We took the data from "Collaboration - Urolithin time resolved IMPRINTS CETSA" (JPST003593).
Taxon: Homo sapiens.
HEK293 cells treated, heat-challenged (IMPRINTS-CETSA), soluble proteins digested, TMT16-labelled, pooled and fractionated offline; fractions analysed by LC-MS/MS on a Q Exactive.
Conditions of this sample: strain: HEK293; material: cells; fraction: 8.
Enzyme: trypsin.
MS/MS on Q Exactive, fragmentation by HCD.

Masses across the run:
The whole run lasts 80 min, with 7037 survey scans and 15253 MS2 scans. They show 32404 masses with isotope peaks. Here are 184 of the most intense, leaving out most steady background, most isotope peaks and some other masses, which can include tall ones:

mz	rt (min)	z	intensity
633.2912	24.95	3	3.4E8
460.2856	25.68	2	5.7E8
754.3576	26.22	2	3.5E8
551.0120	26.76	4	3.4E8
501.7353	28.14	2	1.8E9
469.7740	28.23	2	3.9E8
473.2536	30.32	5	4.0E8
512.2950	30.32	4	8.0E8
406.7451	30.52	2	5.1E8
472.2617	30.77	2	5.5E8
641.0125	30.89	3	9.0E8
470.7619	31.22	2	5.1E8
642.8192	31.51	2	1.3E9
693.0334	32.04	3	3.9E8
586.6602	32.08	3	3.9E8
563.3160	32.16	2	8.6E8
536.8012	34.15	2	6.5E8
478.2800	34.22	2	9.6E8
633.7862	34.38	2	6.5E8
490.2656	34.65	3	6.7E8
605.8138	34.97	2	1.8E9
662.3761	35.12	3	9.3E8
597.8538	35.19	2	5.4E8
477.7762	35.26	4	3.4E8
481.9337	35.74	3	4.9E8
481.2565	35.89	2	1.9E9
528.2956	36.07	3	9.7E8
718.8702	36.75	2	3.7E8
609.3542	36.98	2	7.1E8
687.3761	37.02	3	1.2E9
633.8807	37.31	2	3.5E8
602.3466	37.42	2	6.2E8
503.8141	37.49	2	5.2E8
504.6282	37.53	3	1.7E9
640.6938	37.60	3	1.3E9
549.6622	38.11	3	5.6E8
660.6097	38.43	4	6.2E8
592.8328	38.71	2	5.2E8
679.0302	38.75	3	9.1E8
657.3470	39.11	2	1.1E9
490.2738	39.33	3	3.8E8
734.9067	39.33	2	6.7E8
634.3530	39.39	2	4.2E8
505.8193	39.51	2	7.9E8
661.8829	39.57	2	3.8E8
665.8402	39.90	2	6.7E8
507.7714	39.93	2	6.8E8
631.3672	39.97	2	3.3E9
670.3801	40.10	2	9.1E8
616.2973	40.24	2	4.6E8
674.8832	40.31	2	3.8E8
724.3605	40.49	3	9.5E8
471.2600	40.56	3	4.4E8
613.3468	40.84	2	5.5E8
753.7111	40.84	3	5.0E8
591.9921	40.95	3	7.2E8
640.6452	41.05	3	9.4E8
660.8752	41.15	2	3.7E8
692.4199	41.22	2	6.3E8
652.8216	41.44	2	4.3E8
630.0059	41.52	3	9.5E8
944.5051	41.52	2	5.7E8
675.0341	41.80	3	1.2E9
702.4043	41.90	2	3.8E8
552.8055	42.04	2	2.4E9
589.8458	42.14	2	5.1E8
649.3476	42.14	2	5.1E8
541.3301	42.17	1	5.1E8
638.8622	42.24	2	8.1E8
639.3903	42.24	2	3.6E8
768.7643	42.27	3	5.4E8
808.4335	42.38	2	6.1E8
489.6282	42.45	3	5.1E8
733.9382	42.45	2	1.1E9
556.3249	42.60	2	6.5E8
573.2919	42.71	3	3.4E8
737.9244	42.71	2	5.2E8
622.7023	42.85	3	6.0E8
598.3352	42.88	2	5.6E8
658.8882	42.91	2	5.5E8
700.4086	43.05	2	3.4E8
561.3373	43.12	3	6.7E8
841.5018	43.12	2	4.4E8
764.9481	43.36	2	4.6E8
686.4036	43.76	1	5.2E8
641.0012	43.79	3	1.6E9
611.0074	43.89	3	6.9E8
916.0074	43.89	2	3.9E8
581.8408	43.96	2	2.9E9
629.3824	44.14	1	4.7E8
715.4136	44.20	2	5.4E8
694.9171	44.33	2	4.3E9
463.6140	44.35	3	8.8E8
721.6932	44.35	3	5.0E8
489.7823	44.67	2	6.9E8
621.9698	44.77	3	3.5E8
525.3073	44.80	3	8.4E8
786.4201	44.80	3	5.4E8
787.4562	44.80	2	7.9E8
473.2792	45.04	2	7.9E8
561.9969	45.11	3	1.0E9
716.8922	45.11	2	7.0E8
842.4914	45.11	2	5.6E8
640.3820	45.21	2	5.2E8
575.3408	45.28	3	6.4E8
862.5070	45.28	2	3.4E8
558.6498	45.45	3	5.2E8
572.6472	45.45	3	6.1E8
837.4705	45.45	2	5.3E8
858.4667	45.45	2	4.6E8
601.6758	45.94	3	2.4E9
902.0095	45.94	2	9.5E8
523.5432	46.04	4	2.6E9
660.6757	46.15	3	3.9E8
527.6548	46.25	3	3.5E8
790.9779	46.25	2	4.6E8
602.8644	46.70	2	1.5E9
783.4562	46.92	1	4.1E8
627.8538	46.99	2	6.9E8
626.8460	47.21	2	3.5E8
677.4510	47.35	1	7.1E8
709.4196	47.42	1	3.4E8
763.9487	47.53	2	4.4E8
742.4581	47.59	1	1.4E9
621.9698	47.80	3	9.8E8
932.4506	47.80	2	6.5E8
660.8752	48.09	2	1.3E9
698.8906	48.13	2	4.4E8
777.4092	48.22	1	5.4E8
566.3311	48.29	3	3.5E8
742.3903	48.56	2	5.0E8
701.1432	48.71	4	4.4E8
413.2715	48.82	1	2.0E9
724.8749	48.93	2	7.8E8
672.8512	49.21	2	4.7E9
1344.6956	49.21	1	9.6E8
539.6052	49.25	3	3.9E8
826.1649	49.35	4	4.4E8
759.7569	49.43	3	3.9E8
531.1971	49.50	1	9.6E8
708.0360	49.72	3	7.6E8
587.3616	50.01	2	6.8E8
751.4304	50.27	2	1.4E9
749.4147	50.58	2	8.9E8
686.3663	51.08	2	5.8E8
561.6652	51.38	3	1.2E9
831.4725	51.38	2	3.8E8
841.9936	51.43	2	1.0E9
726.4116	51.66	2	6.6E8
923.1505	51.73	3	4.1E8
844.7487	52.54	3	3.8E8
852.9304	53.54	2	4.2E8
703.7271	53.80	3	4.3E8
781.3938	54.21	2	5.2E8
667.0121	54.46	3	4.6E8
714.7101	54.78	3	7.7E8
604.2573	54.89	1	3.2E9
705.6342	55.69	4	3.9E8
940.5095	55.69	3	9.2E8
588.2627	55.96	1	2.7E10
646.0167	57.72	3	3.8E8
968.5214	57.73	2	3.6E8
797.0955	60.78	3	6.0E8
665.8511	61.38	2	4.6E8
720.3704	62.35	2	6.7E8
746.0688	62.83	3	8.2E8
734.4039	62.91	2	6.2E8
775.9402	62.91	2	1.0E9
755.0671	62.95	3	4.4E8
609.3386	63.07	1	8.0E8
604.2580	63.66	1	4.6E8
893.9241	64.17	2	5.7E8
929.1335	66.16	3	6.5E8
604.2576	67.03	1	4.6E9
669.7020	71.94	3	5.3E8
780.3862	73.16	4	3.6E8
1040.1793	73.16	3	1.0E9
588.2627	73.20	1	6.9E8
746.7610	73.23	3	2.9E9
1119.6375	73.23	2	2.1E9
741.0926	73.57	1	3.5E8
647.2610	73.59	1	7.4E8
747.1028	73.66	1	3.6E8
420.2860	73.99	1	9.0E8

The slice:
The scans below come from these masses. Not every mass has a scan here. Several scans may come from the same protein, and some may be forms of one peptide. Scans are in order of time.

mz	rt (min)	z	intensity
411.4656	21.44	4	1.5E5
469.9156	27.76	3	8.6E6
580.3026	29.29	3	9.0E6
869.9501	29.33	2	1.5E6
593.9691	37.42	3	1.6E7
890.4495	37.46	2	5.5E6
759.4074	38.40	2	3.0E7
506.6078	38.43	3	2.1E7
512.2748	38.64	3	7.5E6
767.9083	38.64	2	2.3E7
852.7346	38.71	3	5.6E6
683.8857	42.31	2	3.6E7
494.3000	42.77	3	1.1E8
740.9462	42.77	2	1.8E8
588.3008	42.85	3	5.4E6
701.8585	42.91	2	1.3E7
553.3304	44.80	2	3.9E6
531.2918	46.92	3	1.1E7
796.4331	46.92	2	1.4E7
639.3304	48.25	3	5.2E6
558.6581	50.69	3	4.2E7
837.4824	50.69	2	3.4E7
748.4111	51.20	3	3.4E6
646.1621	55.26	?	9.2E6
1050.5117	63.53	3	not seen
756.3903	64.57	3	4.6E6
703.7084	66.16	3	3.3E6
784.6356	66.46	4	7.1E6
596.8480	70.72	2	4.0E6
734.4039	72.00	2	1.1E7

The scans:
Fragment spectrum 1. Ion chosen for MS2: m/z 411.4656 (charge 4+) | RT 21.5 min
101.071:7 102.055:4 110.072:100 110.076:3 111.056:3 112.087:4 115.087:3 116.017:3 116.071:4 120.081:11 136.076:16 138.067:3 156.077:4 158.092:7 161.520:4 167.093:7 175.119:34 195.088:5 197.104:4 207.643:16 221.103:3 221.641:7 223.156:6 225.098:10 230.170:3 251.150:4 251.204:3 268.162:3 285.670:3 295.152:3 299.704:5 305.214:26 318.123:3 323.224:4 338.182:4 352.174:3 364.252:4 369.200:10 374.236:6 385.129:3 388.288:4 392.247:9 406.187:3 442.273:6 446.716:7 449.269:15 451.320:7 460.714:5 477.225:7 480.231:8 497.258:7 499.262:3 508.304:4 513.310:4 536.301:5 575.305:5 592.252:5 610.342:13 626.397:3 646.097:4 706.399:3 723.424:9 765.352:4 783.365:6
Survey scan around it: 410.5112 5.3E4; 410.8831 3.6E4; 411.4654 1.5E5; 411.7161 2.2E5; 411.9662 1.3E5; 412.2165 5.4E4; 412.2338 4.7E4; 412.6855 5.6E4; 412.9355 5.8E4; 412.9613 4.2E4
Proposed peptide: [+304.2071]-SGSC[+57.0215]SHILQGHR
Certainty: confident
From: DNA excision repair protein ERCC-8 (ERCC8, Q13216)
Explained peaks: 101.071 [imm(Q)] | 110.072 [imm(H)] | 112.087 [imm(R-NH3)] | 158.092 [y1-NH3] | 167.093 [GH-CO internal] | 175.119 [y1] | 195.088 [GH internal] | 197.104 [SH-CO internal] | 223.156 [HI-CO internal] | 225.098 [SH internal] | 251.150 [HI internal] | 295.152 [y2-NH3] | 305.214 [cleaved tag] | 338.182 [SHI internal] | 352.174 [y3-NH3] | 364.252 [a1] | 369.200 [y3] | 385.129 [C[+57.0215]SH internal] | 392.247 [b1] | 449.269 [b2] | 460.714 [b6^2] | 480.231 [y4-NH3] | 497.258 [y4] | 508.304 [a3] | 536.301 [b3] | 610.342 [y5] | 706.399 [y6-NH3] | 723.424 [y6] | 765.352 [b5-H2O] | 783.365 [b5]

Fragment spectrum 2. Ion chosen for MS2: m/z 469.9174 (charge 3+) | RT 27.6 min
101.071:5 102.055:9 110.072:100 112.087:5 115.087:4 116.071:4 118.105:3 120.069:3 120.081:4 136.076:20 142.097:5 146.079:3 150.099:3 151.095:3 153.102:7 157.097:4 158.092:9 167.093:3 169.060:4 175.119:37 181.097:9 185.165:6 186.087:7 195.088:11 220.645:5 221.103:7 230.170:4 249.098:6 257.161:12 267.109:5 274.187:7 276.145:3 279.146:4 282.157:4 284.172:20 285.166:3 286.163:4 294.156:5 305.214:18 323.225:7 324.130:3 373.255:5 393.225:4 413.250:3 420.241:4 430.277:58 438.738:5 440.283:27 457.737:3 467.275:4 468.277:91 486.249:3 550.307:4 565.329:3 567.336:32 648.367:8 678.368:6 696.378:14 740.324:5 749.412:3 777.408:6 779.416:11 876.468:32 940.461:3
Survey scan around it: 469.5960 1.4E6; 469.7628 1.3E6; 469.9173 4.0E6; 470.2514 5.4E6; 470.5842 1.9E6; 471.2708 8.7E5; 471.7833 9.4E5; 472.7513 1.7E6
Proposed peptide: [+304.2071]-YPM[+15.9949]EHGVVR
Certainty: confident
From: Beta-centractin (ACTR1B, P42025)
Explained peaks: 102.055 [imm(E)] | 110.072 [imm(H)] | 112.087 [imm(R-NH3)] | 136.076 [imm(Y)] | 157.097 [GV internal] | 158.092 [y1-NH3] | 167.093 [HG-CO internal] | 175.119 [y1] | 195.088 [HG internal] | 249.098 [EH-H2O internal] | 257.161 [y2-NH3] | 267.109 [EH internal] | 274.187 [y2] | 284.172 [y5^2] | 294.156 [HGV internal] | 305.214 [cleaved tag] | 324.130 [EHG internal] | 373.255 [y3] | 393.225 [HGVV internal] | 413.250 [y4-NH3] | 430.277 [y4] | 440.283 [a1] | 468.277 [b1] | 550.307 [y5-NH3] | 565.329 [b2] | 567.336 [y5] | 648.367 [b3-CH4SO] | 678.368 [y6-H2O] | 696.378 [y6] | 777.408 [b4-CH4SO] | 779.416 [y7-CH4SO] | 876.468 [y8-CH4SO] | 940.461 [y8]

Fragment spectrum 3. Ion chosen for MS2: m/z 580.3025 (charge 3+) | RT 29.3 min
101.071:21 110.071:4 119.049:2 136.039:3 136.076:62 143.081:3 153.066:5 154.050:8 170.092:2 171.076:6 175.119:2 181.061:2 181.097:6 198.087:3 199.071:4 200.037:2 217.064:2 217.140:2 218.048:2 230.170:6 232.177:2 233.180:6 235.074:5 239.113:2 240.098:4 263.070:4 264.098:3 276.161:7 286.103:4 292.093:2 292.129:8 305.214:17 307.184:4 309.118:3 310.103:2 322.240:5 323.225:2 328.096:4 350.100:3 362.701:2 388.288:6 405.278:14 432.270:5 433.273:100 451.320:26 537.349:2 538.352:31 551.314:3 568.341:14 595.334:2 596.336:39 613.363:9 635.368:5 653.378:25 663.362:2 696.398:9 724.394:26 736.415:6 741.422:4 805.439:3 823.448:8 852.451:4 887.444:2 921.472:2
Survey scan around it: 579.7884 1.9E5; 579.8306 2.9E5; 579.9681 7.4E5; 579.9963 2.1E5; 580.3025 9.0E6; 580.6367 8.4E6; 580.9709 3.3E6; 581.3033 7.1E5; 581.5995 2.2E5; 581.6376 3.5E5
Proposed peptide: [+304.2071]-QYQQSM[+15.9949]DSK[+304.2071]
Certainty: confident
From: Small acidic protein (SMAP, O00193)
Explained peaks: 101.071 [imm(Q)] | 136.076 [imm(Y)] | 217.064 [SM[+15.9949]-H2O internal] | 235.074 [SM[+15.9949] internal] | 263.070 [M[+15.9949]D internal] | 292.129 [YQ internal] | 305.214 [cleaved tag] | 350.100 [SM[+15.9949]D internal] | 405.278 [a1] | 433.273 [b1] | 451.320 [y1] | 538.352 [y2] | 568.341 [a2] | 596.336 [b2] | 635.368 [y3-H2O] | 653.378 [y3] | 696.398 [a3] | 724.394 [b3] | 736.415 [y4-CH4SO] | 823.448 [y5-CH4SO] | 852.451 [b4] | 887.444 [y5] | 921.472 [b5-H2O]

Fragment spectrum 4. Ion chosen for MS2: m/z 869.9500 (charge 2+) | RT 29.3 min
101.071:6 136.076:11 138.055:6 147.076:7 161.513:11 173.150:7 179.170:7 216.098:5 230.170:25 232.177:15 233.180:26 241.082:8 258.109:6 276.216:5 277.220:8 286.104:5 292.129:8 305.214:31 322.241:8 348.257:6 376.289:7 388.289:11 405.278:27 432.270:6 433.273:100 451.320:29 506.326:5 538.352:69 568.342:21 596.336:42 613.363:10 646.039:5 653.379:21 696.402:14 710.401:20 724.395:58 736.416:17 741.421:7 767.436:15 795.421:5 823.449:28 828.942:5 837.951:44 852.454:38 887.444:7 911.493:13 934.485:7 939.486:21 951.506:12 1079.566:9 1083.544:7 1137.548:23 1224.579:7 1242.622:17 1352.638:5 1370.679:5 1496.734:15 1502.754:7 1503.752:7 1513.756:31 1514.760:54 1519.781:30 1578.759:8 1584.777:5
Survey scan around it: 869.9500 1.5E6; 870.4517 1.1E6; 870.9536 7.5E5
The same neutral mass as scan 3, at another charge and at about the same time. Recurring here: that scan's b1, b2, b3, b4, y1, y2, y3 and y5.
Proposed peptide: [+304.2071]-QYQQSM[+15.9949]DSK[+304.2071]
Certainty: confident
From: Small acidic protein (SMAP, O00193)
Explained peaks: 101.071 [imm(Q)] | 136.076 [imm(Y)] | 216.098 [QS internal] | 292.129 [YQ internal] | 305.214 [cleaved tag] | 405.278 [a1] | 433.273 [b1] | 451.320 [y1] | 538.352 [y2] | 568.342 [a2] | 596.336 [b2] | 653.379 [y3] | 696.402 [a3] | 724.395 [b3] | 736.416 [y4-CH4SO] | 823.449 [y5-CH4SO] | 837.951 [precursor-CH4SO^2] | 852.454 [b4] | 887.444 [y5] | 911.493 [a5] | 939.486 [b5] | 951.506 [y6-CH4SO] | 1079.566 [y7-CH4SO] | 1137.548 [b7-CH4SO] | 1224.579 [b8-CH4SO] | 1242.622 [y8-CH4SO]

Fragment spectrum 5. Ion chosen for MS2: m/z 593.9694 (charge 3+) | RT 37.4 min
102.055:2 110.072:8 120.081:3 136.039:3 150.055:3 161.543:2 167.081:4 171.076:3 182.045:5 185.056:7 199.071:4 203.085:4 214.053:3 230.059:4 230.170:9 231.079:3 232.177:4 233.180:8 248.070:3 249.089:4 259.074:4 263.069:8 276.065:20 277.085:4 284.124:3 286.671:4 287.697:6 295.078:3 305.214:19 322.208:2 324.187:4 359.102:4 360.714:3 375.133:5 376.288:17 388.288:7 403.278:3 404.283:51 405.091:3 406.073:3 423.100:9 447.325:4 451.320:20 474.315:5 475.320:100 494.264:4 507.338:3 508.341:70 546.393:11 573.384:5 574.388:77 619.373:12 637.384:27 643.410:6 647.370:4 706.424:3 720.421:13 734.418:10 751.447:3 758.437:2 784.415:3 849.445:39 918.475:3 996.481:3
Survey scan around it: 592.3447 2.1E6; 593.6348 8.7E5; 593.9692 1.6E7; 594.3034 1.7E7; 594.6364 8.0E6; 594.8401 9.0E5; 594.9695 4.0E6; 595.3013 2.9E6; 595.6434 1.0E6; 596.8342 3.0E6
Proposed peptide: [+304.2071]-VAVC[+57.0215]DM[+15.9949]M[+15.9949]EGK[+304.2071]
Certainty: confident
From: Ubiquitin-conjugating enzyme E2 Z (UBE2Z, Q9H832)
Explained peaks: 102.055 [imm(E)] | 248.070 [C[+57.0215]D-CO internal] | 249.089 [M[+15.9949]E-CO internal] | 259.074 [M[+15.9949]E-H2O internal] | 263.069 [DM[+15.9949] internal] | 276.065 [C[+57.0215]D internal] | 277.085 [M[+15.9949]E internal] | 295.078 [M[+15.9949]M[+15.9949] internal] | 305.214 [cleaved tag] | 375.133 [VC[+57.0215]D internal] | 376.288 [a1] | 404.283 [b1] | 423.100 [C[+57.0215]DM[+15.9949] internal] | 447.325 [a2] | 451.320 [y1] | 475.320 [b2] | 508.341 [y2] | 546.393 [a3] | 574.388 [b3] | 619.373 [y3-H2O] | 637.384 [y3] | 706.424 [a4] | 720.421 [y4-CH4SO] | 734.418 [b4] | 784.415 [y4] | 849.445 [b5] | 996.481 [b6]

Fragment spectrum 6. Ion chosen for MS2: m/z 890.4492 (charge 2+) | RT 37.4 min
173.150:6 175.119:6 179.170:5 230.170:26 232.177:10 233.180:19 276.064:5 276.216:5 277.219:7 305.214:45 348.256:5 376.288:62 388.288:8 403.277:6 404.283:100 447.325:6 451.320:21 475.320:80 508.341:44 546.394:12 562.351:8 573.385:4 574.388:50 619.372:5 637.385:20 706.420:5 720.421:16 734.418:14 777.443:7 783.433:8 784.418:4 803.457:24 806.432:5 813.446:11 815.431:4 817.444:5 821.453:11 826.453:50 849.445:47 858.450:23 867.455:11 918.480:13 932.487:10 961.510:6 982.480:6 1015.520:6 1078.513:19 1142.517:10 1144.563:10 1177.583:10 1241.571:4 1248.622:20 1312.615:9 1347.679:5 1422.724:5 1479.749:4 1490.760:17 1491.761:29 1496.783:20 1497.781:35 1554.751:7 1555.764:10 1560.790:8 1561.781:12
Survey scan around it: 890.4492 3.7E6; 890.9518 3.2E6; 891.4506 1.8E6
The same neutral mass as scan 5, in a different charge state and at about the same time. The peaks in common include that scan's b2, b3, b4, b5, y1, y2, y3 and y4.
Proposed peptide: [+304.2071]-VAVC[+57.0215]DM[+15.9949]M[+15.9949]EGK[+304.2071]
Certainty: confident
From: Ubiquitin-conjugating enzyme E2 Z (UBE2Z, Q9H832)
Explained peaks: 276.064 [C[+57.0215]D internal] | 305.214 [cleaved tag] | 376.288 [a1] | 404.283 [b1] | 447.325 [a2] | 451.320 [y1] | 475.320 [b2] | 508.341 [y2] | 546.394 [a3] | 574.388 [b3] | 619.372 [y3-H2O] | 637.385 [y3] | 706.420 [a4] | 720.421 [y4-CH4SO] | 734.418 [b4] | 784.418 [y4] | 821.453 [a5] | 849.445 [b5] | 858.450 [precursor-CH4SO^2] | 867.455 [y5-CH4SO] | 932.487 [b6-CH4SO] | 982.480 [y6-CH4SO] | 1142.517 [y7-CH4SO] | 1312.615 [y9-CH4SO]

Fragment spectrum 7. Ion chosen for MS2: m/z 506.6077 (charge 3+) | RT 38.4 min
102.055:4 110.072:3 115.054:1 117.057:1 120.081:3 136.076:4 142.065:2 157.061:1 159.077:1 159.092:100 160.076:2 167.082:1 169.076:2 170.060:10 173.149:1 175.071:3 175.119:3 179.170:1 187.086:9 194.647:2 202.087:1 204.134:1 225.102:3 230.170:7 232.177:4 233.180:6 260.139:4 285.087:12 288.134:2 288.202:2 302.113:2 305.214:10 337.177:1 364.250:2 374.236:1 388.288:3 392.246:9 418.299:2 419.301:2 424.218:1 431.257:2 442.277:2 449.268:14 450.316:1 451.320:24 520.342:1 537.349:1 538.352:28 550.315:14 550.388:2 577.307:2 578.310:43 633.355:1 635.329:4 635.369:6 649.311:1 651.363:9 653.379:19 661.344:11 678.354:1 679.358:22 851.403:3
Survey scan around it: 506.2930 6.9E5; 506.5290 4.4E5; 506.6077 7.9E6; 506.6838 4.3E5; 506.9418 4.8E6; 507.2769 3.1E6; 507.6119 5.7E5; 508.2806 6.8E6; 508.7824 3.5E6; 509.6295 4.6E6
Proposed peptide: [+304.2071]-SGETWDSK[+304.2071]
Certainty: confident
From: Dipeptidyl peptidase 3 (DPP3, Q9NY33)
Explained peaks: 102.055 [imm(E)] | 159.092 [imm(W)] | 260.139 [TW-CO internal] | 288.134 [TW internal] | 302.113 [WD internal] | 305.214 [cleaved tag] | 364.250 [a1] | 392.246 [b1] | 431.257 [b2-H2O] | 449.268 [b2] | 451.320 [y1] | 520.342 [y2-H2O] | 538.352 [y2] | 550.315 [a3] | 578.310 [b3] | 635.369 [y3-H2O] | 651.363 [a4] | 653.379 [y3] | 661.344 [b4-H2O] | 679.358 [b4]

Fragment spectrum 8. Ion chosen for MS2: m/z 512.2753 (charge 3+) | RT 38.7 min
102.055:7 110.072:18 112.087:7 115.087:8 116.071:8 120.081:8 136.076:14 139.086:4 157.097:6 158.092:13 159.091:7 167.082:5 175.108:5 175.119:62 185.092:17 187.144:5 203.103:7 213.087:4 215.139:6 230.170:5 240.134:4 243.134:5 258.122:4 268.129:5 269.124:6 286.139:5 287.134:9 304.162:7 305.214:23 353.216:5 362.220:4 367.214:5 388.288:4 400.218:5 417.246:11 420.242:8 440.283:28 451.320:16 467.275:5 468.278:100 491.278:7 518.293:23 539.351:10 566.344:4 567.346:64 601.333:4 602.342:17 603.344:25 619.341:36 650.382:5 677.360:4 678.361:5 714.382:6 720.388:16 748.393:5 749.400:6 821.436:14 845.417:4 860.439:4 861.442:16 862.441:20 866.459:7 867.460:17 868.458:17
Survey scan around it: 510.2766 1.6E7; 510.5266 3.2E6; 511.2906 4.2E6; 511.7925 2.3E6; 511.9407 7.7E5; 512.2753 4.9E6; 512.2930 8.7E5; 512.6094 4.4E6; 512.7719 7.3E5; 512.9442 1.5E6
Proposed peptide: [+304.2071]-YVM[+15.9949]TTTTLER
Certainty: confident
From: Eukaryotic translation initiation factor 2 subunit 1 (EIF2S1, P05198)
Explained peaks: 102.055 [imm(E)] | 112.087 [imm(R-NH3)] | 136.076 [imm(Y)] | 158.092 [y1-NH3] | 175.108 [TT-CO internal] | 175.119 [y1] | 185.092 [TT-H2O internal] | 187.144 [TL-CO internal] | 203.103 [TT internal] | 215.139 [TL internal] | 243.134 [LE internal] | 287.134 [y2-NH3] | 304.162 [y2] | 305.214 [cleaved tag] | 400.218 [y3-NH3] | 417.246 [y3] | 440.283 [a1] | 468.278 [b1] | 518.293 [y4] | 539.351 [a2] | 567.346 [b2] | 601.333 [y5-H2O] | 619.341 [y5] | 650.382 [b3-CH4SO] | 714.382 [b3] | 720.388 [y6] | 821.436 [y7]

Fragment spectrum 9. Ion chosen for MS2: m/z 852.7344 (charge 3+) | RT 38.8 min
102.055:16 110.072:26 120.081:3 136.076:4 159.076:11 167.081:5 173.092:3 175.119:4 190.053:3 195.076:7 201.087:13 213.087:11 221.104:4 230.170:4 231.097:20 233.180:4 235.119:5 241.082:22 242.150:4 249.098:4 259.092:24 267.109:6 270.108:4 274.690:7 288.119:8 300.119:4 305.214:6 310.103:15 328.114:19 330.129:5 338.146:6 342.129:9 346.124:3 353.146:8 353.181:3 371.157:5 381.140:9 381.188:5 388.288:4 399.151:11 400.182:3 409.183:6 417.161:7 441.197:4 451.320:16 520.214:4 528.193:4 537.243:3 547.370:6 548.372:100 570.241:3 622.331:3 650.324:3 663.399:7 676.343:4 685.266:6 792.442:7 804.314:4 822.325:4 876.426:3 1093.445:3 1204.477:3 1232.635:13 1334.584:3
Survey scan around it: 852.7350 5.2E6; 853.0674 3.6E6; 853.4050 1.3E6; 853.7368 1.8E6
Proposed peptide: EESAEELQAAEHPDEVEDPK[+304.2071]
Certainty: fairly confident
From: Small acidic protein (SMAP, O00193)
Explained peaks: 102.055 [a1] | 110.072 [imm(H)] | 159.076 [SA internal] | 173.092 [AE-CO internal] | 201.087 [AE internal] | 213.087 [PD internal] | 231.097 [a2] | 235.119 [HP internal] | 241.082 [b2-H2O] | 242.150 [LQ internal] | 249.098 [EH-H2O internal] | 259.092 [b2] | 267.109 [EH internal] | 270.108 [ESA-H2O internal] | 274.690 [y2^2] | 288.119 [ESA internal] | 305.214 [cleaved tag] | 328.114 [b3-H2O] | 330.129 [AEE internal] | 338.146 [AEH internal] | 342.129 [PDE internal] | 346.124 [b3] | 399.151 [b4-H2O] | 400.182 [QAAE internal] | 409.183 [AAEH internal] | 417.161 [b4] | 441.197 [PDEV internal] | 451.320 [y1] | 528.193 [b5-H2O] | 548.372 [y2] | 570.241 [PDEVE internal] | 663.399 [y3] | 676.343 [y9-H2O^2] | 685.266 [PDEVED internal] | 792.442 [y4] | 876.426 [y13-NH3^2] | 1232.635 [y8]

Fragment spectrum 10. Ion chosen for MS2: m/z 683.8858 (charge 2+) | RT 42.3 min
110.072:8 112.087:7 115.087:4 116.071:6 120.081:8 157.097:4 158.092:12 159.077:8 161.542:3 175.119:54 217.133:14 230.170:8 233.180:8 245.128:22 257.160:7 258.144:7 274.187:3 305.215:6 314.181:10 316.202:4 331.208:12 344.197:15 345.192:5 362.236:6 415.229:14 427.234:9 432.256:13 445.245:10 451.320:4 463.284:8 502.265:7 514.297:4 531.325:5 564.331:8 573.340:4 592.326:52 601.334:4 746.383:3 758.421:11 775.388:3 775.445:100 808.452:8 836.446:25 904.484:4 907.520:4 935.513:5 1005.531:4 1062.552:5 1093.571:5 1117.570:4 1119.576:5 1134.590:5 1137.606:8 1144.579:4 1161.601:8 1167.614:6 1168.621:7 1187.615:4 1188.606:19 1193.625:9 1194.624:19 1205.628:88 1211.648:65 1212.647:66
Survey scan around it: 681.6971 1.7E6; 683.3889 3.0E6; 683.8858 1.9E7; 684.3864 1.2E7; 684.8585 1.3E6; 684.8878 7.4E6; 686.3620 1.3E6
Proposed peptide: [+304.2071]-GTEPFVTGVR
Certainty: confident
From: Protein transport protein Sec24C (SEC24C, P53992)
Explained peaks: 112.087 [imm(R-NH3)] | 120.081 [imm(F)] | 157.097 [GV internal] | 158.092 [y1-NH3] | 159.077 [TG internal] | 175.119 [y1] | 217.133 [PF-CO internal] | 245.128 [PF internal] | 257.160 [y2-NH3] | 258.144 [VTG internal] | 274.187 [y2] | 305.215 [cleaved tag] | 314.181 [y3-NH3] | 331.208 [y3] | 344.197 [PFV internal] | 362.236 [b1] | 415.229 [y4-NH3] | 432.256 [y4] | 445.245 [PFVT internal] | 463.284 [b2] | 502.265 [PFVTG internal] | 514.297 [y5-NH3] | 531.325 [y5] | 564.331 [a3] | 592.326 [b3] | 601.334 [PFVTGV internal] | 758.421 [y7-NH3] | 775.445 [y7] | 808.452 [a5] | 836.446 [b5] | 904.484 [y8] | 907.520 [a6] | 935.513 [b6] | 1005.531 [y9]

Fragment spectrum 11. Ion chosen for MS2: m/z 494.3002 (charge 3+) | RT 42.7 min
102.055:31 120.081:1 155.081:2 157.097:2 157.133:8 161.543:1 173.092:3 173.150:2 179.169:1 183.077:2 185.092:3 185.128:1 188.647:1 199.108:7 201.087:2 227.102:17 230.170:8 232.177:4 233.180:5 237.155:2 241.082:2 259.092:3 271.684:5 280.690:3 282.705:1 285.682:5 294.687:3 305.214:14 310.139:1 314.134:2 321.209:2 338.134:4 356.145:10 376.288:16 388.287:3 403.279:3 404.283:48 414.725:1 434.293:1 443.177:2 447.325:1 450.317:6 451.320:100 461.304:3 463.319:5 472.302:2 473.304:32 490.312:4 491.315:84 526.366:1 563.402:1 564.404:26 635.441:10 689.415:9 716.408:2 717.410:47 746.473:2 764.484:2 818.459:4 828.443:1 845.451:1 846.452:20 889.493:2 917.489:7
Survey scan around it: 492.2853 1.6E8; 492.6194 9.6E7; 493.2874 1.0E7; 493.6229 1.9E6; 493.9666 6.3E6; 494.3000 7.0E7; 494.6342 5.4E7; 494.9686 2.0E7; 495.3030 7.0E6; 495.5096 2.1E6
Proposed peptide: [+304.2071]-VSPEEAIK[+304.2071]
Certainty: confident
From: Eukaryotic translation initiation factor 2 subunit 1 (EIF2S1, P05198)
Explained peaks: 102.055 [imm(E)] | 157.097 [SP-CO internal] | 157.133 [AI-CO internal] | 173.092 [EA-CO internal] | 183.077 [EA-H2O internal] | 185.092 [SP internal] | 185.128 [AI internal] | 199.108 [PE-CO internal] | 201.087 [EA internal] | 227.102 [PE internal] | 241.082 [EE-H2O internal] | 259.092 [EE internal] | 282.705 [y2^2] | 305.214 [cleaved tag] | 314.134 [SPE internal] | 338.134 [PEE-H2O internal] | 356.145 [PEE internal] | 376.288 [a1] | 404.283 [b1] | 434.293 [y1-NH3] | 443.177 [SPEE internal] | 451.320 [y1] | 463.319 [a2] | 473.304 [b2-H2O] | 491.315 [b2] | 564.404 [y2] | 635.441 [y3] | 689.415 [a4] | 717.410 [b4] | 746.473 [y4-H2O] | 764.484 [y4] | 818.459 [a5] | 828.443 [b5-H2O] | 846.452 [b5] | 889.493 [a6] | 917.489 [b6]

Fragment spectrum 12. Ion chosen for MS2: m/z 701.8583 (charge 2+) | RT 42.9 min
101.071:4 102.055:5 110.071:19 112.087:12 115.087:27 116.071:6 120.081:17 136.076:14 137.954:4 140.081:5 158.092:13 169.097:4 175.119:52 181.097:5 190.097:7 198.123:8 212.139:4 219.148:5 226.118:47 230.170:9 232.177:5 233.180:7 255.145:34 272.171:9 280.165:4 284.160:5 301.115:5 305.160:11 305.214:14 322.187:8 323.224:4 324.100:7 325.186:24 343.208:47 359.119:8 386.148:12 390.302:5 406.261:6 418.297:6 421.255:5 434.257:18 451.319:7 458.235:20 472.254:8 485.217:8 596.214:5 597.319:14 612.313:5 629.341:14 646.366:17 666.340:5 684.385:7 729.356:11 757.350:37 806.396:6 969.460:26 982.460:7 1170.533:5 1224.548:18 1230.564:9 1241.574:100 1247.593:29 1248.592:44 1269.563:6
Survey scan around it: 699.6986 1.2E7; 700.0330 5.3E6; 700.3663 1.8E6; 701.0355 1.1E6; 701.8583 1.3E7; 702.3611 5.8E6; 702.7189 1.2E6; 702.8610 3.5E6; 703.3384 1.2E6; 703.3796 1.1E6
Proposed peptide: [+304.2071]-EYC[+57.0215]PQVFR
Certainty: confident
From: Phosphatidylinositol 5-phosphate 4-kinase type-2 gamma (PIP4K2C, Q8TBX8)
Explained peaks: 101.071 [imm(Q)] | 102.055 [imm(E)] | 112.087 [imm(R-NH3)] | 120.081 [imm(F)] | 136.076 [imm(Y)] | 158.092 [y1-NH3] | 175.119 [y1] | 305.160 [y2-NH3] | 305.214 [cleaved tag] | 322.187 [y2] | 325.186 [PQV internal] | 386.148 [C[+57.0215]PQ internal] | 406.261 [a1] | 421.255 [y3] | 434.257 [b1] | 472.254 [PQVF internal] | 485.217 [C[+57.0215]PQV internal] | 597.319 [b2] | 629.341 [y5-NH3] | 646.366 [y5] | 729.356 [a3] | 757.350 [b3] | 806.396 [y6] | 969.460 [y7] | 982.460 [b5]

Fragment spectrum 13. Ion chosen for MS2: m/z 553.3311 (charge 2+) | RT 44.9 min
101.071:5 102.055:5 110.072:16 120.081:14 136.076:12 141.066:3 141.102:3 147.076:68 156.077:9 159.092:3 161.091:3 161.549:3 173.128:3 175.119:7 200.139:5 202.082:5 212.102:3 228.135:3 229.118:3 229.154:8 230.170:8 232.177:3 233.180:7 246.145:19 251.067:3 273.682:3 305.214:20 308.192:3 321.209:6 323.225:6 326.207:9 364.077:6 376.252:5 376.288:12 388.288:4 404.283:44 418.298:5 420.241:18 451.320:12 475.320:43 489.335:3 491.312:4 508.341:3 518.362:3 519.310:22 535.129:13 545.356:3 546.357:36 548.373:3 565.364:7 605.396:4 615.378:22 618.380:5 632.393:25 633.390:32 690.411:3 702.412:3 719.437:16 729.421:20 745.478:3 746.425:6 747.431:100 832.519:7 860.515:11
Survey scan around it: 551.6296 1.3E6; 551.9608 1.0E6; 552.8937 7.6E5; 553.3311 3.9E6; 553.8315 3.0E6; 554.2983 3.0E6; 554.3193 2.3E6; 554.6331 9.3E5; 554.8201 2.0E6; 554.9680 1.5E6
Proposed peptide: [+304.2071]-VAASNIVQ
Certainty: confident
From: Proteasome subunit beta type-2 (PSMB2, P49721)
Explained peaks: 101.071 [imm(Q)] | 147.076 [y1] | 202.082 [SN internal] | 228.135 [y2-H2O] | 229.118 [y2-NH3] | 246.145 [y2] | 305.214 [cleaved tag] | 376.288 [a1] | 404.283 [b1] | 475.320 [b2] | 518.362 [a3] | 546.357 [b3] | 605.396 [a4] | 615.378 [b4-H2O] | 633.390 [b4] | 719.437 [a5] | 729.421 [b5-H2O] | 747.431 [b5] | 832.519 [a6] | 860.515 [b6]

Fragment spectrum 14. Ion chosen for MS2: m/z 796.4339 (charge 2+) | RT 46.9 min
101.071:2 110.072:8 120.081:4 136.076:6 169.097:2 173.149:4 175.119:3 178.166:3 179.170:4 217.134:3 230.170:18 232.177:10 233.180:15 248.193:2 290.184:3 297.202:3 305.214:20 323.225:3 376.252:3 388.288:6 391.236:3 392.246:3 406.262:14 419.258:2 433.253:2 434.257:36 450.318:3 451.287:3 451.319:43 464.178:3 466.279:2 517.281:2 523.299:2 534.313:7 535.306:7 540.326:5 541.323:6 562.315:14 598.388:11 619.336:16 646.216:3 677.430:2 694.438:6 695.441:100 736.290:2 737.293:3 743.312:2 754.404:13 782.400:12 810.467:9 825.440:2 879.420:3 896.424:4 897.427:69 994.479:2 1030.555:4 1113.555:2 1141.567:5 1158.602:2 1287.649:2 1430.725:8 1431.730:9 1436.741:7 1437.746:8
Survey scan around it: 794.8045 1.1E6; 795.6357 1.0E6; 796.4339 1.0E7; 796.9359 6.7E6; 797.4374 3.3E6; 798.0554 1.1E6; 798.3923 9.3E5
Proposed peptide: [+304.2071]-EQGYDPFK[+304.2071]
Certainty: confident
From: Nucleotide triphosphate diphosphatase NUDT15 (NUDT15, Q9NV35)
Explained peaks: 101.071 [imm(Q)] | 120.081 [imm(F)] | 136.076 [imm(Y)] | 305.214 [cleaved tag] | 406.262 [a1] | 434.257 [b1] | 451.319 [y1] | 464.178 [QGYD internal] | 562.315 [b2] | 598.388 [y2] | 619.336 [b3] | 677.430 [y3-H2O] | 695.441 [y3] | 754.404 [a4] | 782.400 [b4] | 810.467 [y4] | 879.420 [b5-H2O] | 897.427 [b5] | 994.479 [b6] | 1030.555 [y6] | 1158.602 [y7]

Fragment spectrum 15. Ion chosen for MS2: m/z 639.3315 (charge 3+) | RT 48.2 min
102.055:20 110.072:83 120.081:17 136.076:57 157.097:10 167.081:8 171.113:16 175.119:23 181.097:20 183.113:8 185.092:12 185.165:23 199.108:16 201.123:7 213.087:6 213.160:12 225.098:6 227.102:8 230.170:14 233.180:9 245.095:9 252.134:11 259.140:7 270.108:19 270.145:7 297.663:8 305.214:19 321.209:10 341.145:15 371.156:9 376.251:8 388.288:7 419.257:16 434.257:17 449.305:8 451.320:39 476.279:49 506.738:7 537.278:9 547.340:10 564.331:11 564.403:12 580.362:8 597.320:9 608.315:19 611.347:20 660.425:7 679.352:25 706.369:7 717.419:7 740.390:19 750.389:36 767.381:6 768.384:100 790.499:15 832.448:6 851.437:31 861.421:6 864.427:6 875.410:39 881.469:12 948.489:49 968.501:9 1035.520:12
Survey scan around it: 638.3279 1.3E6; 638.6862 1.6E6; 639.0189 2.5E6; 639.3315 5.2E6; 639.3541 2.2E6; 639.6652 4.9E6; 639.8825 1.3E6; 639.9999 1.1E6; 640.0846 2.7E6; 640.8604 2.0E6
Proposed peptide: [+304.2071]-NGYELSPTAAANFTR
Certainty: confident
From: Proteasome subunit beta type-2 (PSMB2, P49721)
Explained peaks: 102.055 [imm(E)] | 120.081 [imm(F)] | 136.076 [imm(Y)] | 157.097 [SP-CO internal] | 167.081 [SP-H2O internal] | 171.113 [PT-CO internal] | 175.119 [y1] | 181.097 [PT-H2O internal] | 183.113 [LS-H2O internal] | 185.092 [SP internal] | 199.108 [PT internal] | 201.123 [LS internal] | 252.134 [PTA-H2O internal] | 259.140 [y2-NH3] | 270.145 [PTA internal] | 305.214 [cleaved tag] | 419.257 [b1] | 476.279 [b2] | 537.278 [y4] | 608.315 [y5] | 611.347 [a3] | 679.352 [y6] | 740.390 [a4] | 750.389 [y7] | 768.384 [b4] | 851.437 [y8] | 881.469 [b5] | 948.489 [y9] | 968.501 [b6] | 1035.520 [y10]

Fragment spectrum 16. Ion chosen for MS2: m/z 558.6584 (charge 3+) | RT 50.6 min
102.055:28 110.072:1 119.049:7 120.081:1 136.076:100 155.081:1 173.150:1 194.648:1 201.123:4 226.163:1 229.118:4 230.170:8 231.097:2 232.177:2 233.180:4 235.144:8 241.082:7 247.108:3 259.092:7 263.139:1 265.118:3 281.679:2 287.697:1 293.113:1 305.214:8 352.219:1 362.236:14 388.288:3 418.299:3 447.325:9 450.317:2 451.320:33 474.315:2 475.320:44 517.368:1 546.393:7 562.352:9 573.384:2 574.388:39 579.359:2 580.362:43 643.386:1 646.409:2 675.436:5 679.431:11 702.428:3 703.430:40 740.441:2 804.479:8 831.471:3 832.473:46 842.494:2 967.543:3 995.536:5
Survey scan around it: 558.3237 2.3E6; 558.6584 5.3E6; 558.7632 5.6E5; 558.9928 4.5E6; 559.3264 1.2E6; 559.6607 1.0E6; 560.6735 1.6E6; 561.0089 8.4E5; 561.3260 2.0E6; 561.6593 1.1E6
Proposed peptide: [+304.2071]-GLVEEYVEK[+304.2071]
Certainty: confident
From: Mapk-regulated corepressor-interacting protein 1 (MCRIP1, C9JLW8)
Explained peaks: 102.055 [imm(E)] | 136.076 [imm(Y)] | 201.123 [VE-CO internal] | 226.163 [y1^2] | 229.118 [VE internal] | 231.097 [EE-CO internal] | 235.144 [YV-CO internal] | 241.082 [EE-H2O internal] | 259.092 [EE internal] | 263.139 [YV internal] | 265.118 [EY-CO internal] | 281.679 [y2-H2O^2] | 293.113 [EY internal] | 305.214 [cleaved tag] | 362.236 [b1] | 447.325 [a2] | 451.320 [y1] | 475.320 [b2] | 546.393 [a3] | 562.352 [y2-H2O] | 574.388 [b3] | 580.362 [y2] | 675.436 [a4] | 679.431 [y3] | 703.430 [b4] | 804.479 [a5] | 832.473 [b5] | 842.494 [y4] | 967.543 [a6] | 995.536 [b6]

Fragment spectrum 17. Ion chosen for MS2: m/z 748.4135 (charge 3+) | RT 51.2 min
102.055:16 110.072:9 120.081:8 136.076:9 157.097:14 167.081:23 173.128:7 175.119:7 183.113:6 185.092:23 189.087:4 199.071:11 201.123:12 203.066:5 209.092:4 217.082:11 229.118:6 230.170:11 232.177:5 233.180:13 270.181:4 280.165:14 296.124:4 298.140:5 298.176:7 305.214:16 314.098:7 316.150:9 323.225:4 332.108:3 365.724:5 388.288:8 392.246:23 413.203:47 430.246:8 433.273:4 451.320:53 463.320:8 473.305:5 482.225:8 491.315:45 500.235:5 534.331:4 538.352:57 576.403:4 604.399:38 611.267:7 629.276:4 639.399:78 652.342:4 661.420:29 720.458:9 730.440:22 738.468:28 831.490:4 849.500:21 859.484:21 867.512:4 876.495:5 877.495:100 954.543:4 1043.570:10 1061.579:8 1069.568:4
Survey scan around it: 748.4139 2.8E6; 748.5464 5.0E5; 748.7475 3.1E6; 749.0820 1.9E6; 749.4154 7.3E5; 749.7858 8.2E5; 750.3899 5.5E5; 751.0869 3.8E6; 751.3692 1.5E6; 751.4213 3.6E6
Proposed peptide: [+304.2071]-SVLGSEPSLDSEVTSK[+304.2071]
Certainty: confident
From: Dipeptidyl peptidase 3 (DPP3, Q9NY33)
Explained peaks: 102.055 [imm(E)] | 157.097 [PS-CO internal] | 167.081 [PS-H2O internal] | 173.128 [SL-CO internal] | 183.113 [SL-H2O internal] | 185.092 [PS internal] | 189.087 [TS internal] | 199.071 [SE-H2O internal] | 201.123 [SL internal] | 203.066 [DS internal] | 217.082 [SE internal] | 229.118 [LD internal] | 270.181 [VLG internal] | 280.165 [PSL-H2O internal] | 298.140 [SLD-H2O internal] | 298.176 [PSL internal] | 305.214 [cleaved tag] | 314.098 [DSE-H2O internal] | 316.150 [SLD internal] | 332.108 [DSE internal] | 392.246 [b1] | 413.203 [PSLD internal] | 451.320 [y1] | 463.320 [a2] | 473.305 [b2-H2O] | 491.315 [b2] | 500.235 [PSLDS internal] | 538.352 [y2] | 576.403 [a3] | 604.399 [b3] | 629.276 [PSLDSE internal] | 639.399 [y3] | 661.420 [b4] | 720.458 [y4-H2O] | 730.440 [b5-H2O] | 738.468 [y4] | 849.500 [y5-H2O] | 859.484 [b6-H2O] | 867.512 [y5] | 877.495 [b6] | 954.543 [y6] | 1043.570 [b8-H2O] | 1061.579 [b8] | 1069.568 [y7]

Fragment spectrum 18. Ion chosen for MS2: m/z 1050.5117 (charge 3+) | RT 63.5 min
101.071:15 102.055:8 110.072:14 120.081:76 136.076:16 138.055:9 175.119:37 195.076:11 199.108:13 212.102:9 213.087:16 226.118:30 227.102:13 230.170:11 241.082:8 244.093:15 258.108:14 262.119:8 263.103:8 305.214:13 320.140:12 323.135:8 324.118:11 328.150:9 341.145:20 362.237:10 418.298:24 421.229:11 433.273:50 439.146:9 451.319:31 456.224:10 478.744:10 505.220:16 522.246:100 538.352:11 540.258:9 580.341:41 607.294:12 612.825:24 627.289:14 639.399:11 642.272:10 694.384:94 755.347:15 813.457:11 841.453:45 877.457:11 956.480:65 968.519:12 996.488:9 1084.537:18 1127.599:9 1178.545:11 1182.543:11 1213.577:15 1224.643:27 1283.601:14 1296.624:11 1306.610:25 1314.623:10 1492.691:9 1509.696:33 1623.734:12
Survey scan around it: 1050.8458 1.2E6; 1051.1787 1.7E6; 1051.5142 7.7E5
Proposed peptide: [+304.2071]-GAFNFDQETVINPETGEQIQSW[+15.9949]YR
Certainty: leaning
From: Dipeptidyl peptidase 3 (DPP3, Q9NY33), if the peptide is right
Explained peaks: 101.071 [imm(Q)] | 102.055 [imm(E)] | 120.081 [imm(F)] | 136.076 [imm(Y)] | 175.119 [y1] | 199.108 [PE-CO internal] | 212.102 [NP internal] | 227.102 [PE internal] | 244.093 [DQ internal] | 258.108 [QE internal] | 262.119 [y3-NH3^2] | 263.103 [FD internal] | 305.214 [cleaved tag] | 323.135 [NPE-H2O internal] | 328.150 [PET internal] | 341.145 [NPE internal] | 362.237 [b1] | 433.273 [b2] | 522.246 [y3-H2O] | 540.258 [y3] | 580.341 [b3] | 627.289 [y4] | 642.272 [PETGEQ internal] | 694.384 [b4] | 755.347 [y5] | 813.457 [a5] | 841.453 [b5] | 956.480 [b6] | 996.488 [y7] | 1084.537 [b7] | 1182.543 [y9] | 1213.577 [b8] | 1283.601 [y10] | 1296.624 [b9-H2O] | 1314.623 [b9] | 1509.696 [y12] | 1623.734 [y13]

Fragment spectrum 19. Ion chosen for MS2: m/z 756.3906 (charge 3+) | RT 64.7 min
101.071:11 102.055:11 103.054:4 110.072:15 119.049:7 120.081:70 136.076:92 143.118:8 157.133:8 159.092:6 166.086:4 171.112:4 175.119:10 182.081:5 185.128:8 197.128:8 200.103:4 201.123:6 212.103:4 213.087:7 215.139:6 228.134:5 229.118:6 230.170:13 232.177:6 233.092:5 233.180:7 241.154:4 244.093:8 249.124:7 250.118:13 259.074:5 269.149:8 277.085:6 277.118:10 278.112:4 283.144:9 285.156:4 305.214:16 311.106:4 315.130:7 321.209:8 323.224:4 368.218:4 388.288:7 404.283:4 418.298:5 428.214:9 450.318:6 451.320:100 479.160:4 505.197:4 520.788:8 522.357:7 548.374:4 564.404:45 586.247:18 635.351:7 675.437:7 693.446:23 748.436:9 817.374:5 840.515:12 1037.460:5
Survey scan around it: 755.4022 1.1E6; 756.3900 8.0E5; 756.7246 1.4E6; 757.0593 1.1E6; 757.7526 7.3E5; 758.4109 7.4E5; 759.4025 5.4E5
Proposed peptide: no peptide assigned

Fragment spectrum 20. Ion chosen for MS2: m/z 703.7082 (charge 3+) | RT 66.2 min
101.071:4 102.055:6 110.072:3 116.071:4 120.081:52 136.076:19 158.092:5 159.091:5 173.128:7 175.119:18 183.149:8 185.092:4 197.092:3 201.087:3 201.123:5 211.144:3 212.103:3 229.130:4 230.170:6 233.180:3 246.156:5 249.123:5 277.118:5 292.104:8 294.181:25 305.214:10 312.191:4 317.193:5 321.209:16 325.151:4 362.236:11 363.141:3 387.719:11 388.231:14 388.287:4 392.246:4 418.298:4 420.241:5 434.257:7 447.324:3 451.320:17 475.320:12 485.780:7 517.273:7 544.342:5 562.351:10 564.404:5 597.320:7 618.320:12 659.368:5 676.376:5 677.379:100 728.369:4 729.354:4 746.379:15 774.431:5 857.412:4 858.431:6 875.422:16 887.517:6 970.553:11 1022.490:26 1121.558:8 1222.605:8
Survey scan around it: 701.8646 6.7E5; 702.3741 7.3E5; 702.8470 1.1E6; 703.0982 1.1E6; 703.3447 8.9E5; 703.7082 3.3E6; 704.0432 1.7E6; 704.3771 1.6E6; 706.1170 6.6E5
Proposed peptide: [+304.2071]-GISDPLTVFEQTEAAAR
Certainty: confident
From: Alkyldihydroxyacetonephosphate synthase, peroxisomal (AGPS, O00116)
Explained peaks: 101.071 [imm(Q)] | 102.055 [imm(E)] | 120.081 [imm(F)] | 158.092 [y1-NH3] | 173.128 [IS-CO internal] | 175.119 [y1] | 183.149 [PL-CO internal] | 201.087 [EA internal] | 201.123 [IS internal] | 211.144 [PL internal] | 229.130 [y2-NH3] | 246.156 [y2] | 249.123 [FE-CO internal] | 277.118 [FE internal] | 294.181 [PLT-H2O internal] | 305.214 [cleaved tag] | 312.191 [PLT internal] | 317.193 [y3] | 362.236 [b1] | 388.231 [y4] | 447.324 [a2] | 475.320 [b2] | 517.273 [y5] | 544.342 [b3-H2O] | 562.351 [b3] | 618.320 [y6] | 659.368 [b4-H2O] | 677.379 [b4] | 728.369 [y7-H2O] | 729.354 [y7-NH3] | 746.379 [y7] | 774.431 [b5] | 857.412 [y8-H2O] | 875.422 [y8] | 887.517 [b6] | 970.553 [b7-H2O] | 1022.490 [y9] | 1121.558 [y10] | 1222.605 [y11]

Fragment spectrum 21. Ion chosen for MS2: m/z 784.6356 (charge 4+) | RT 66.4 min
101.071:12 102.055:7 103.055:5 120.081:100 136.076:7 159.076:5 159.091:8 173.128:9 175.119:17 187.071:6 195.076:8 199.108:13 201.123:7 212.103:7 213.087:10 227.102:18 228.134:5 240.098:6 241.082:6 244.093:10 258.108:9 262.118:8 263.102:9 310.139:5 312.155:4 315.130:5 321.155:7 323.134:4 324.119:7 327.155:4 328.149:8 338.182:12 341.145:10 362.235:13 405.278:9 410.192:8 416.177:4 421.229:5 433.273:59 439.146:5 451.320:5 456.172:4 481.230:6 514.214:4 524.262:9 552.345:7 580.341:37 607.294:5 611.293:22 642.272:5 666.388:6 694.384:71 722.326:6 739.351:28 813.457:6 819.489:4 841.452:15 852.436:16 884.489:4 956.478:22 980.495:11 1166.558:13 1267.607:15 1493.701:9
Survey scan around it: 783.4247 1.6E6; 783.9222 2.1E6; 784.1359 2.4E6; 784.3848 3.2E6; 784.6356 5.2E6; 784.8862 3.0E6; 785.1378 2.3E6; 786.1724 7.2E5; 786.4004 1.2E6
Proposed peptide: [+304.2071]-GAFNFDQETVINPETGEQIQSWYR via the M+2 peak
Certainty: confident
From: Dipeptidyl peptidase 3 (DPP3, Q9NY33)
Explained peaks: 101.071 [imm(Q)] | 102.055 [imm(E)] | 120.081 [imm(F)] | 136.076 [imm(Y)] | 159.076 [TG internal] | 159.091 [imm(W)] | 173.128 [TV-CO internal] | 175.119 [y1] | 187.071 [GE internal] | 199.108 [PE-CO internal] | 201.123 [TV internal] | 212.103 [NP internal] | 227.102 [PE internal] | 228.134 [IN internal] | 240.098 [QE-H2O internal] | 244.093 [DQ internal] | 258.108 [QE internal] | 262.118 [FN internal] | 263.102 [FD internal] | 310.139 [PET-H2O internal] | 315.130 [GEQ internal] | 321.155 [y2-NH3] | 323.134 [NPE-H2O internal] | 328.149 [PET internal] | 338.182 [y2] | 341.145 [NPE internal] | 362.235 [b1] | 405.278 [a2] | 416.177 [TGEQ internal] | 433.273 [b2] | 514.214 [PETGE internal] | 524.262 [y3] | 552.345 [a3] | 580.341 [b3] | 611.293 [y4] | 642.272 [PETGEQ internal] | 666.388 [a4] | 694.384 [b4] | 722.326 [y5-NH3] | 739.351 [y5] | 813.457 [a5] | 841.452 [b5] | 852.436 [y6] | 956.478 [b6] | 980.495 [y7] | 1166.558 [y9] | 1267.607 [y10] | 1493.701 [y12]

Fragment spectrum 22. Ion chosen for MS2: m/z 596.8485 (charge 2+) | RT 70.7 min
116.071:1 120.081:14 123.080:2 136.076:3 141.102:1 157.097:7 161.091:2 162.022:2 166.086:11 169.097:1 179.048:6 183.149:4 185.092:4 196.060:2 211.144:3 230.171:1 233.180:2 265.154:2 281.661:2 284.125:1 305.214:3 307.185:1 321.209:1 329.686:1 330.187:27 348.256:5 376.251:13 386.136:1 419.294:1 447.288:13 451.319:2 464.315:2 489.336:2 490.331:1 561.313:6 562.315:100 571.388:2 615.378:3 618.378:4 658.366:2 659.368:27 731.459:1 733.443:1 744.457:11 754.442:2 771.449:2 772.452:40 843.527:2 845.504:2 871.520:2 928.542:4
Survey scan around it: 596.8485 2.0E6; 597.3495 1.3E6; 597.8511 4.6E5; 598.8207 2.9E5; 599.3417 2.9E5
Proposed peptide: [+304.2071]-AADPLVGVF
Certainty: confident
From: Phosphatidylinositol 5-phosphate 4-kinase type-2 gamma (PIP4K2C, Q8TBX8)
Explained peaks: 120.081 [imm(F)] | 157.097 [VG internal] | 166.086 [y1] | 183.149 [PL-CO internal] | 211.144 [PL internal] | 265.154 [y2] | 284.125 [ADP internal] | 305.214 [cleaved tag] | 348.256 [a1] | 376.251 [b1] | 419.294 [a2] | 447.288 [b2] | 562.315 [b3] | 659.368 [b4] | 744.457 [a5] | 754.442 [b5-H2O] | 772.452 [b5] | 843.527 [a6] | 871.520 [b6] | 928.542 [b7]

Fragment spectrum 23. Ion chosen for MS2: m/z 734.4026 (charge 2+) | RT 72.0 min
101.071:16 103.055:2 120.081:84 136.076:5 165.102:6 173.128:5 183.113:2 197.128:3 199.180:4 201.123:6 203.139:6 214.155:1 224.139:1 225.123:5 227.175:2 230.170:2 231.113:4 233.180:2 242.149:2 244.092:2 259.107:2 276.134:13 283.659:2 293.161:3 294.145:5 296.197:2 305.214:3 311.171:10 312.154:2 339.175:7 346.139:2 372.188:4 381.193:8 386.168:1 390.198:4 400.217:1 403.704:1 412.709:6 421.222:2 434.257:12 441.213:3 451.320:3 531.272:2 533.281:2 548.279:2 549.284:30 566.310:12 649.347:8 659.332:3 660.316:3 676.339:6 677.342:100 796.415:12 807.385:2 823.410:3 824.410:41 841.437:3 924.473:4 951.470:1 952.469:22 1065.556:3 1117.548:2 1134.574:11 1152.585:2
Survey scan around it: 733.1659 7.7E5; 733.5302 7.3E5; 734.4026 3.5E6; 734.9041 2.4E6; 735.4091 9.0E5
Proposed peptide: [+304.2071]-EDQFQLSLLA
Certainty: confident
From: Coatomer subunit beta (COPB1, P53618)
Explained peaks: 101.071 [imm(Q)] | 120.081 [imm(F)] | 173.128 [LS-CO internal] | 183.113 [LS-H2O internal] | 199.180 [LL-CO internal] | 201.123 [LS internal] | 203.139 [y2] | 214.155 [QL-CO internal] | 227.175 [LL internal] | 242.149 [QL internal] | 244.092 [DQ internal] | 276.134 [QF internal] | 305.214 [cleaved tag] | 434.257 [b1] | 531.272 [b2-H2O] | 549.284 [b2] | 649.347 [a3] | 659.332 [b3-H2O] | 660.316 [b3-NH3] | 677.342 [b3] | 796.415 [a4] | 807.385 [b4-NH3] | 824.410 [b4] | 924.473 [a5] | 952.469 [b5] | 1065.556 [b6] | 1134.574 [b7-H2O] | 1152.585 [b7]

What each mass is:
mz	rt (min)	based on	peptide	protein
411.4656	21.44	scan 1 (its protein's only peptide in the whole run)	[+304.2071]-SGSC[+57.0215]SHILQGHR	ERCC8 (rests on one peptide)
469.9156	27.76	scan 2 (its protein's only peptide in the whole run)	[+304.2071]-YPM[+15.9949]EHGVVR	ACTR1B (rests on one peptide)
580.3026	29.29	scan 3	[+304.2071]-QYQQSM[+15.9949]DSK[+304.2071]	SMAP
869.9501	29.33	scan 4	[+304.2071]-QYQQSM[+15.9949]DSK[+304.2071]	SMAP
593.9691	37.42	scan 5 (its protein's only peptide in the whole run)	[+304.2071]-VAVC[+57.0215]DM[+15.9949]M[+15.9949]EGK[+304.2071]	UBE2Z (rests on one peptide)
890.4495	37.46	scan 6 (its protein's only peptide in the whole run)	[+304.2071]-VAVC[+57.0215]DM[+15.9949]M[+15.9949]EGK[+304.2071]	UBE2Z (rests on one peptide)
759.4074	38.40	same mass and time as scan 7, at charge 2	[+304.2071]-SGETWDSK[+304.2071]	DPP3
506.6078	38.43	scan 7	[+304.2071]-SGETWDSK[+304.2071]	DPP3
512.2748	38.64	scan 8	[+304.2071]-YVM[+15.9949]TTTTLER	EIF2S1
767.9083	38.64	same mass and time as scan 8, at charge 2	[+304.2071]-YVM[+15.9949]TTTTLER	EIF2S1
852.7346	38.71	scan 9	EESAEELQAAEHPDEVEDPK[+304.2071]	SMAP
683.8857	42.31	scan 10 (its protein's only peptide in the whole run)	[+304.2071]-GTEPFVTGVR	SEC24C (rests on one peptide)
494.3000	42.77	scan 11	[+304.2071]-VSPEEAIK[+304.2071]	EIF2S1
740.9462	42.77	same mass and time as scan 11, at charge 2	[+304.2071]-VSPEEAIK[+304.2071]	EIF2S1
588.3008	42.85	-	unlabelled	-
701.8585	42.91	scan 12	[+304.2071]-EYC[+57.0215]PQVFR	PIP4K2C
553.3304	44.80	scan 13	[+304.2071]-VAASNIVQ	PSMB2
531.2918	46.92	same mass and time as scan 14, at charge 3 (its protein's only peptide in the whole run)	[+304.2071]-EQGYDPFK[+304.2071]	NUDT15 (rests on one peptide)
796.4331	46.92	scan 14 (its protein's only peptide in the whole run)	[+304.2071]-EQGYDPFK[+304.2071]	NUDT15 (rests on one peptide)
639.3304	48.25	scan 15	[+304.2071]-NGYELSPTAAANFTR	PSMB2
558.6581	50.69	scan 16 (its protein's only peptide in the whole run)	[+304.2071]-GLVEEYVEK[+304.2071]	MCRIP1 (rests on one peptide)
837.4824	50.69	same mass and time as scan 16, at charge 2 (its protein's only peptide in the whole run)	[+304.2071]-GLVEEYVEK[+304.2071]	MCRIP1 (rests on one peptide)
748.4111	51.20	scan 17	[+304.2071]-SVLGSEPSLDSEVTSK[+304.2071]	DPP3
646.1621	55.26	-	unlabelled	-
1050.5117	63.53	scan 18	[+304.2071]-GAFNFDQETVINPETGEQIQSW[+15.9949]YR (uncertain)	DPP3, if the peptide is right
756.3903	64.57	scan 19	unlabelled	-
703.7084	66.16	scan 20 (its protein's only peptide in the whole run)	[+304.2071]-GISDPLTVFEQTEAAAR	AGPS (rests on one peptide)
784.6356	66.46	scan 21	[+304.2071]-GAFNFDQETVINPETGEQIQSWYR via the M+2 peak	DPP3
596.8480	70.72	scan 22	[+304.2071]-AADPLVGVF	PIP4K2C
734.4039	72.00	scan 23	[+304.2071]-EDQFQLSLLA	COPB1

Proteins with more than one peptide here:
- Scans 3, 4 and 9: 2 peptides of Small acidic protein (SMAP, O00193). These scans cover residues 83-91 and 145-164 of its 183 residues.
- Scans 7, 17 and 21: 3 peptides of Dipeptidyl peptidase 3 (DPP3, Q9NY33). These scans cover residues 218-233 and 467-498 of its 737 residues. Scan 18 may belong here too.
- Scans 8 and 11: 2 peptides of Eukaryotic translation initiation factor 2 subunit 1 (EIF2S1, P05198). These scans cover residues 90-97 and 235-244 of its 315 residues.
- Scans 12 and 22: 2 peptides of Phosphatidylinositol 5-phosphate 4-kinase type-2 gamma (PIP4K2C, Q8TBX8). These scans cover residues 43-51 and 102-109 of its 421 residues.
- Scans 13 and 15: 2 peptides of Proteasome subunit beta type-2 (PSMB2, P49721). These scans cover residues 20-27 and 71-85 of its 201 residues.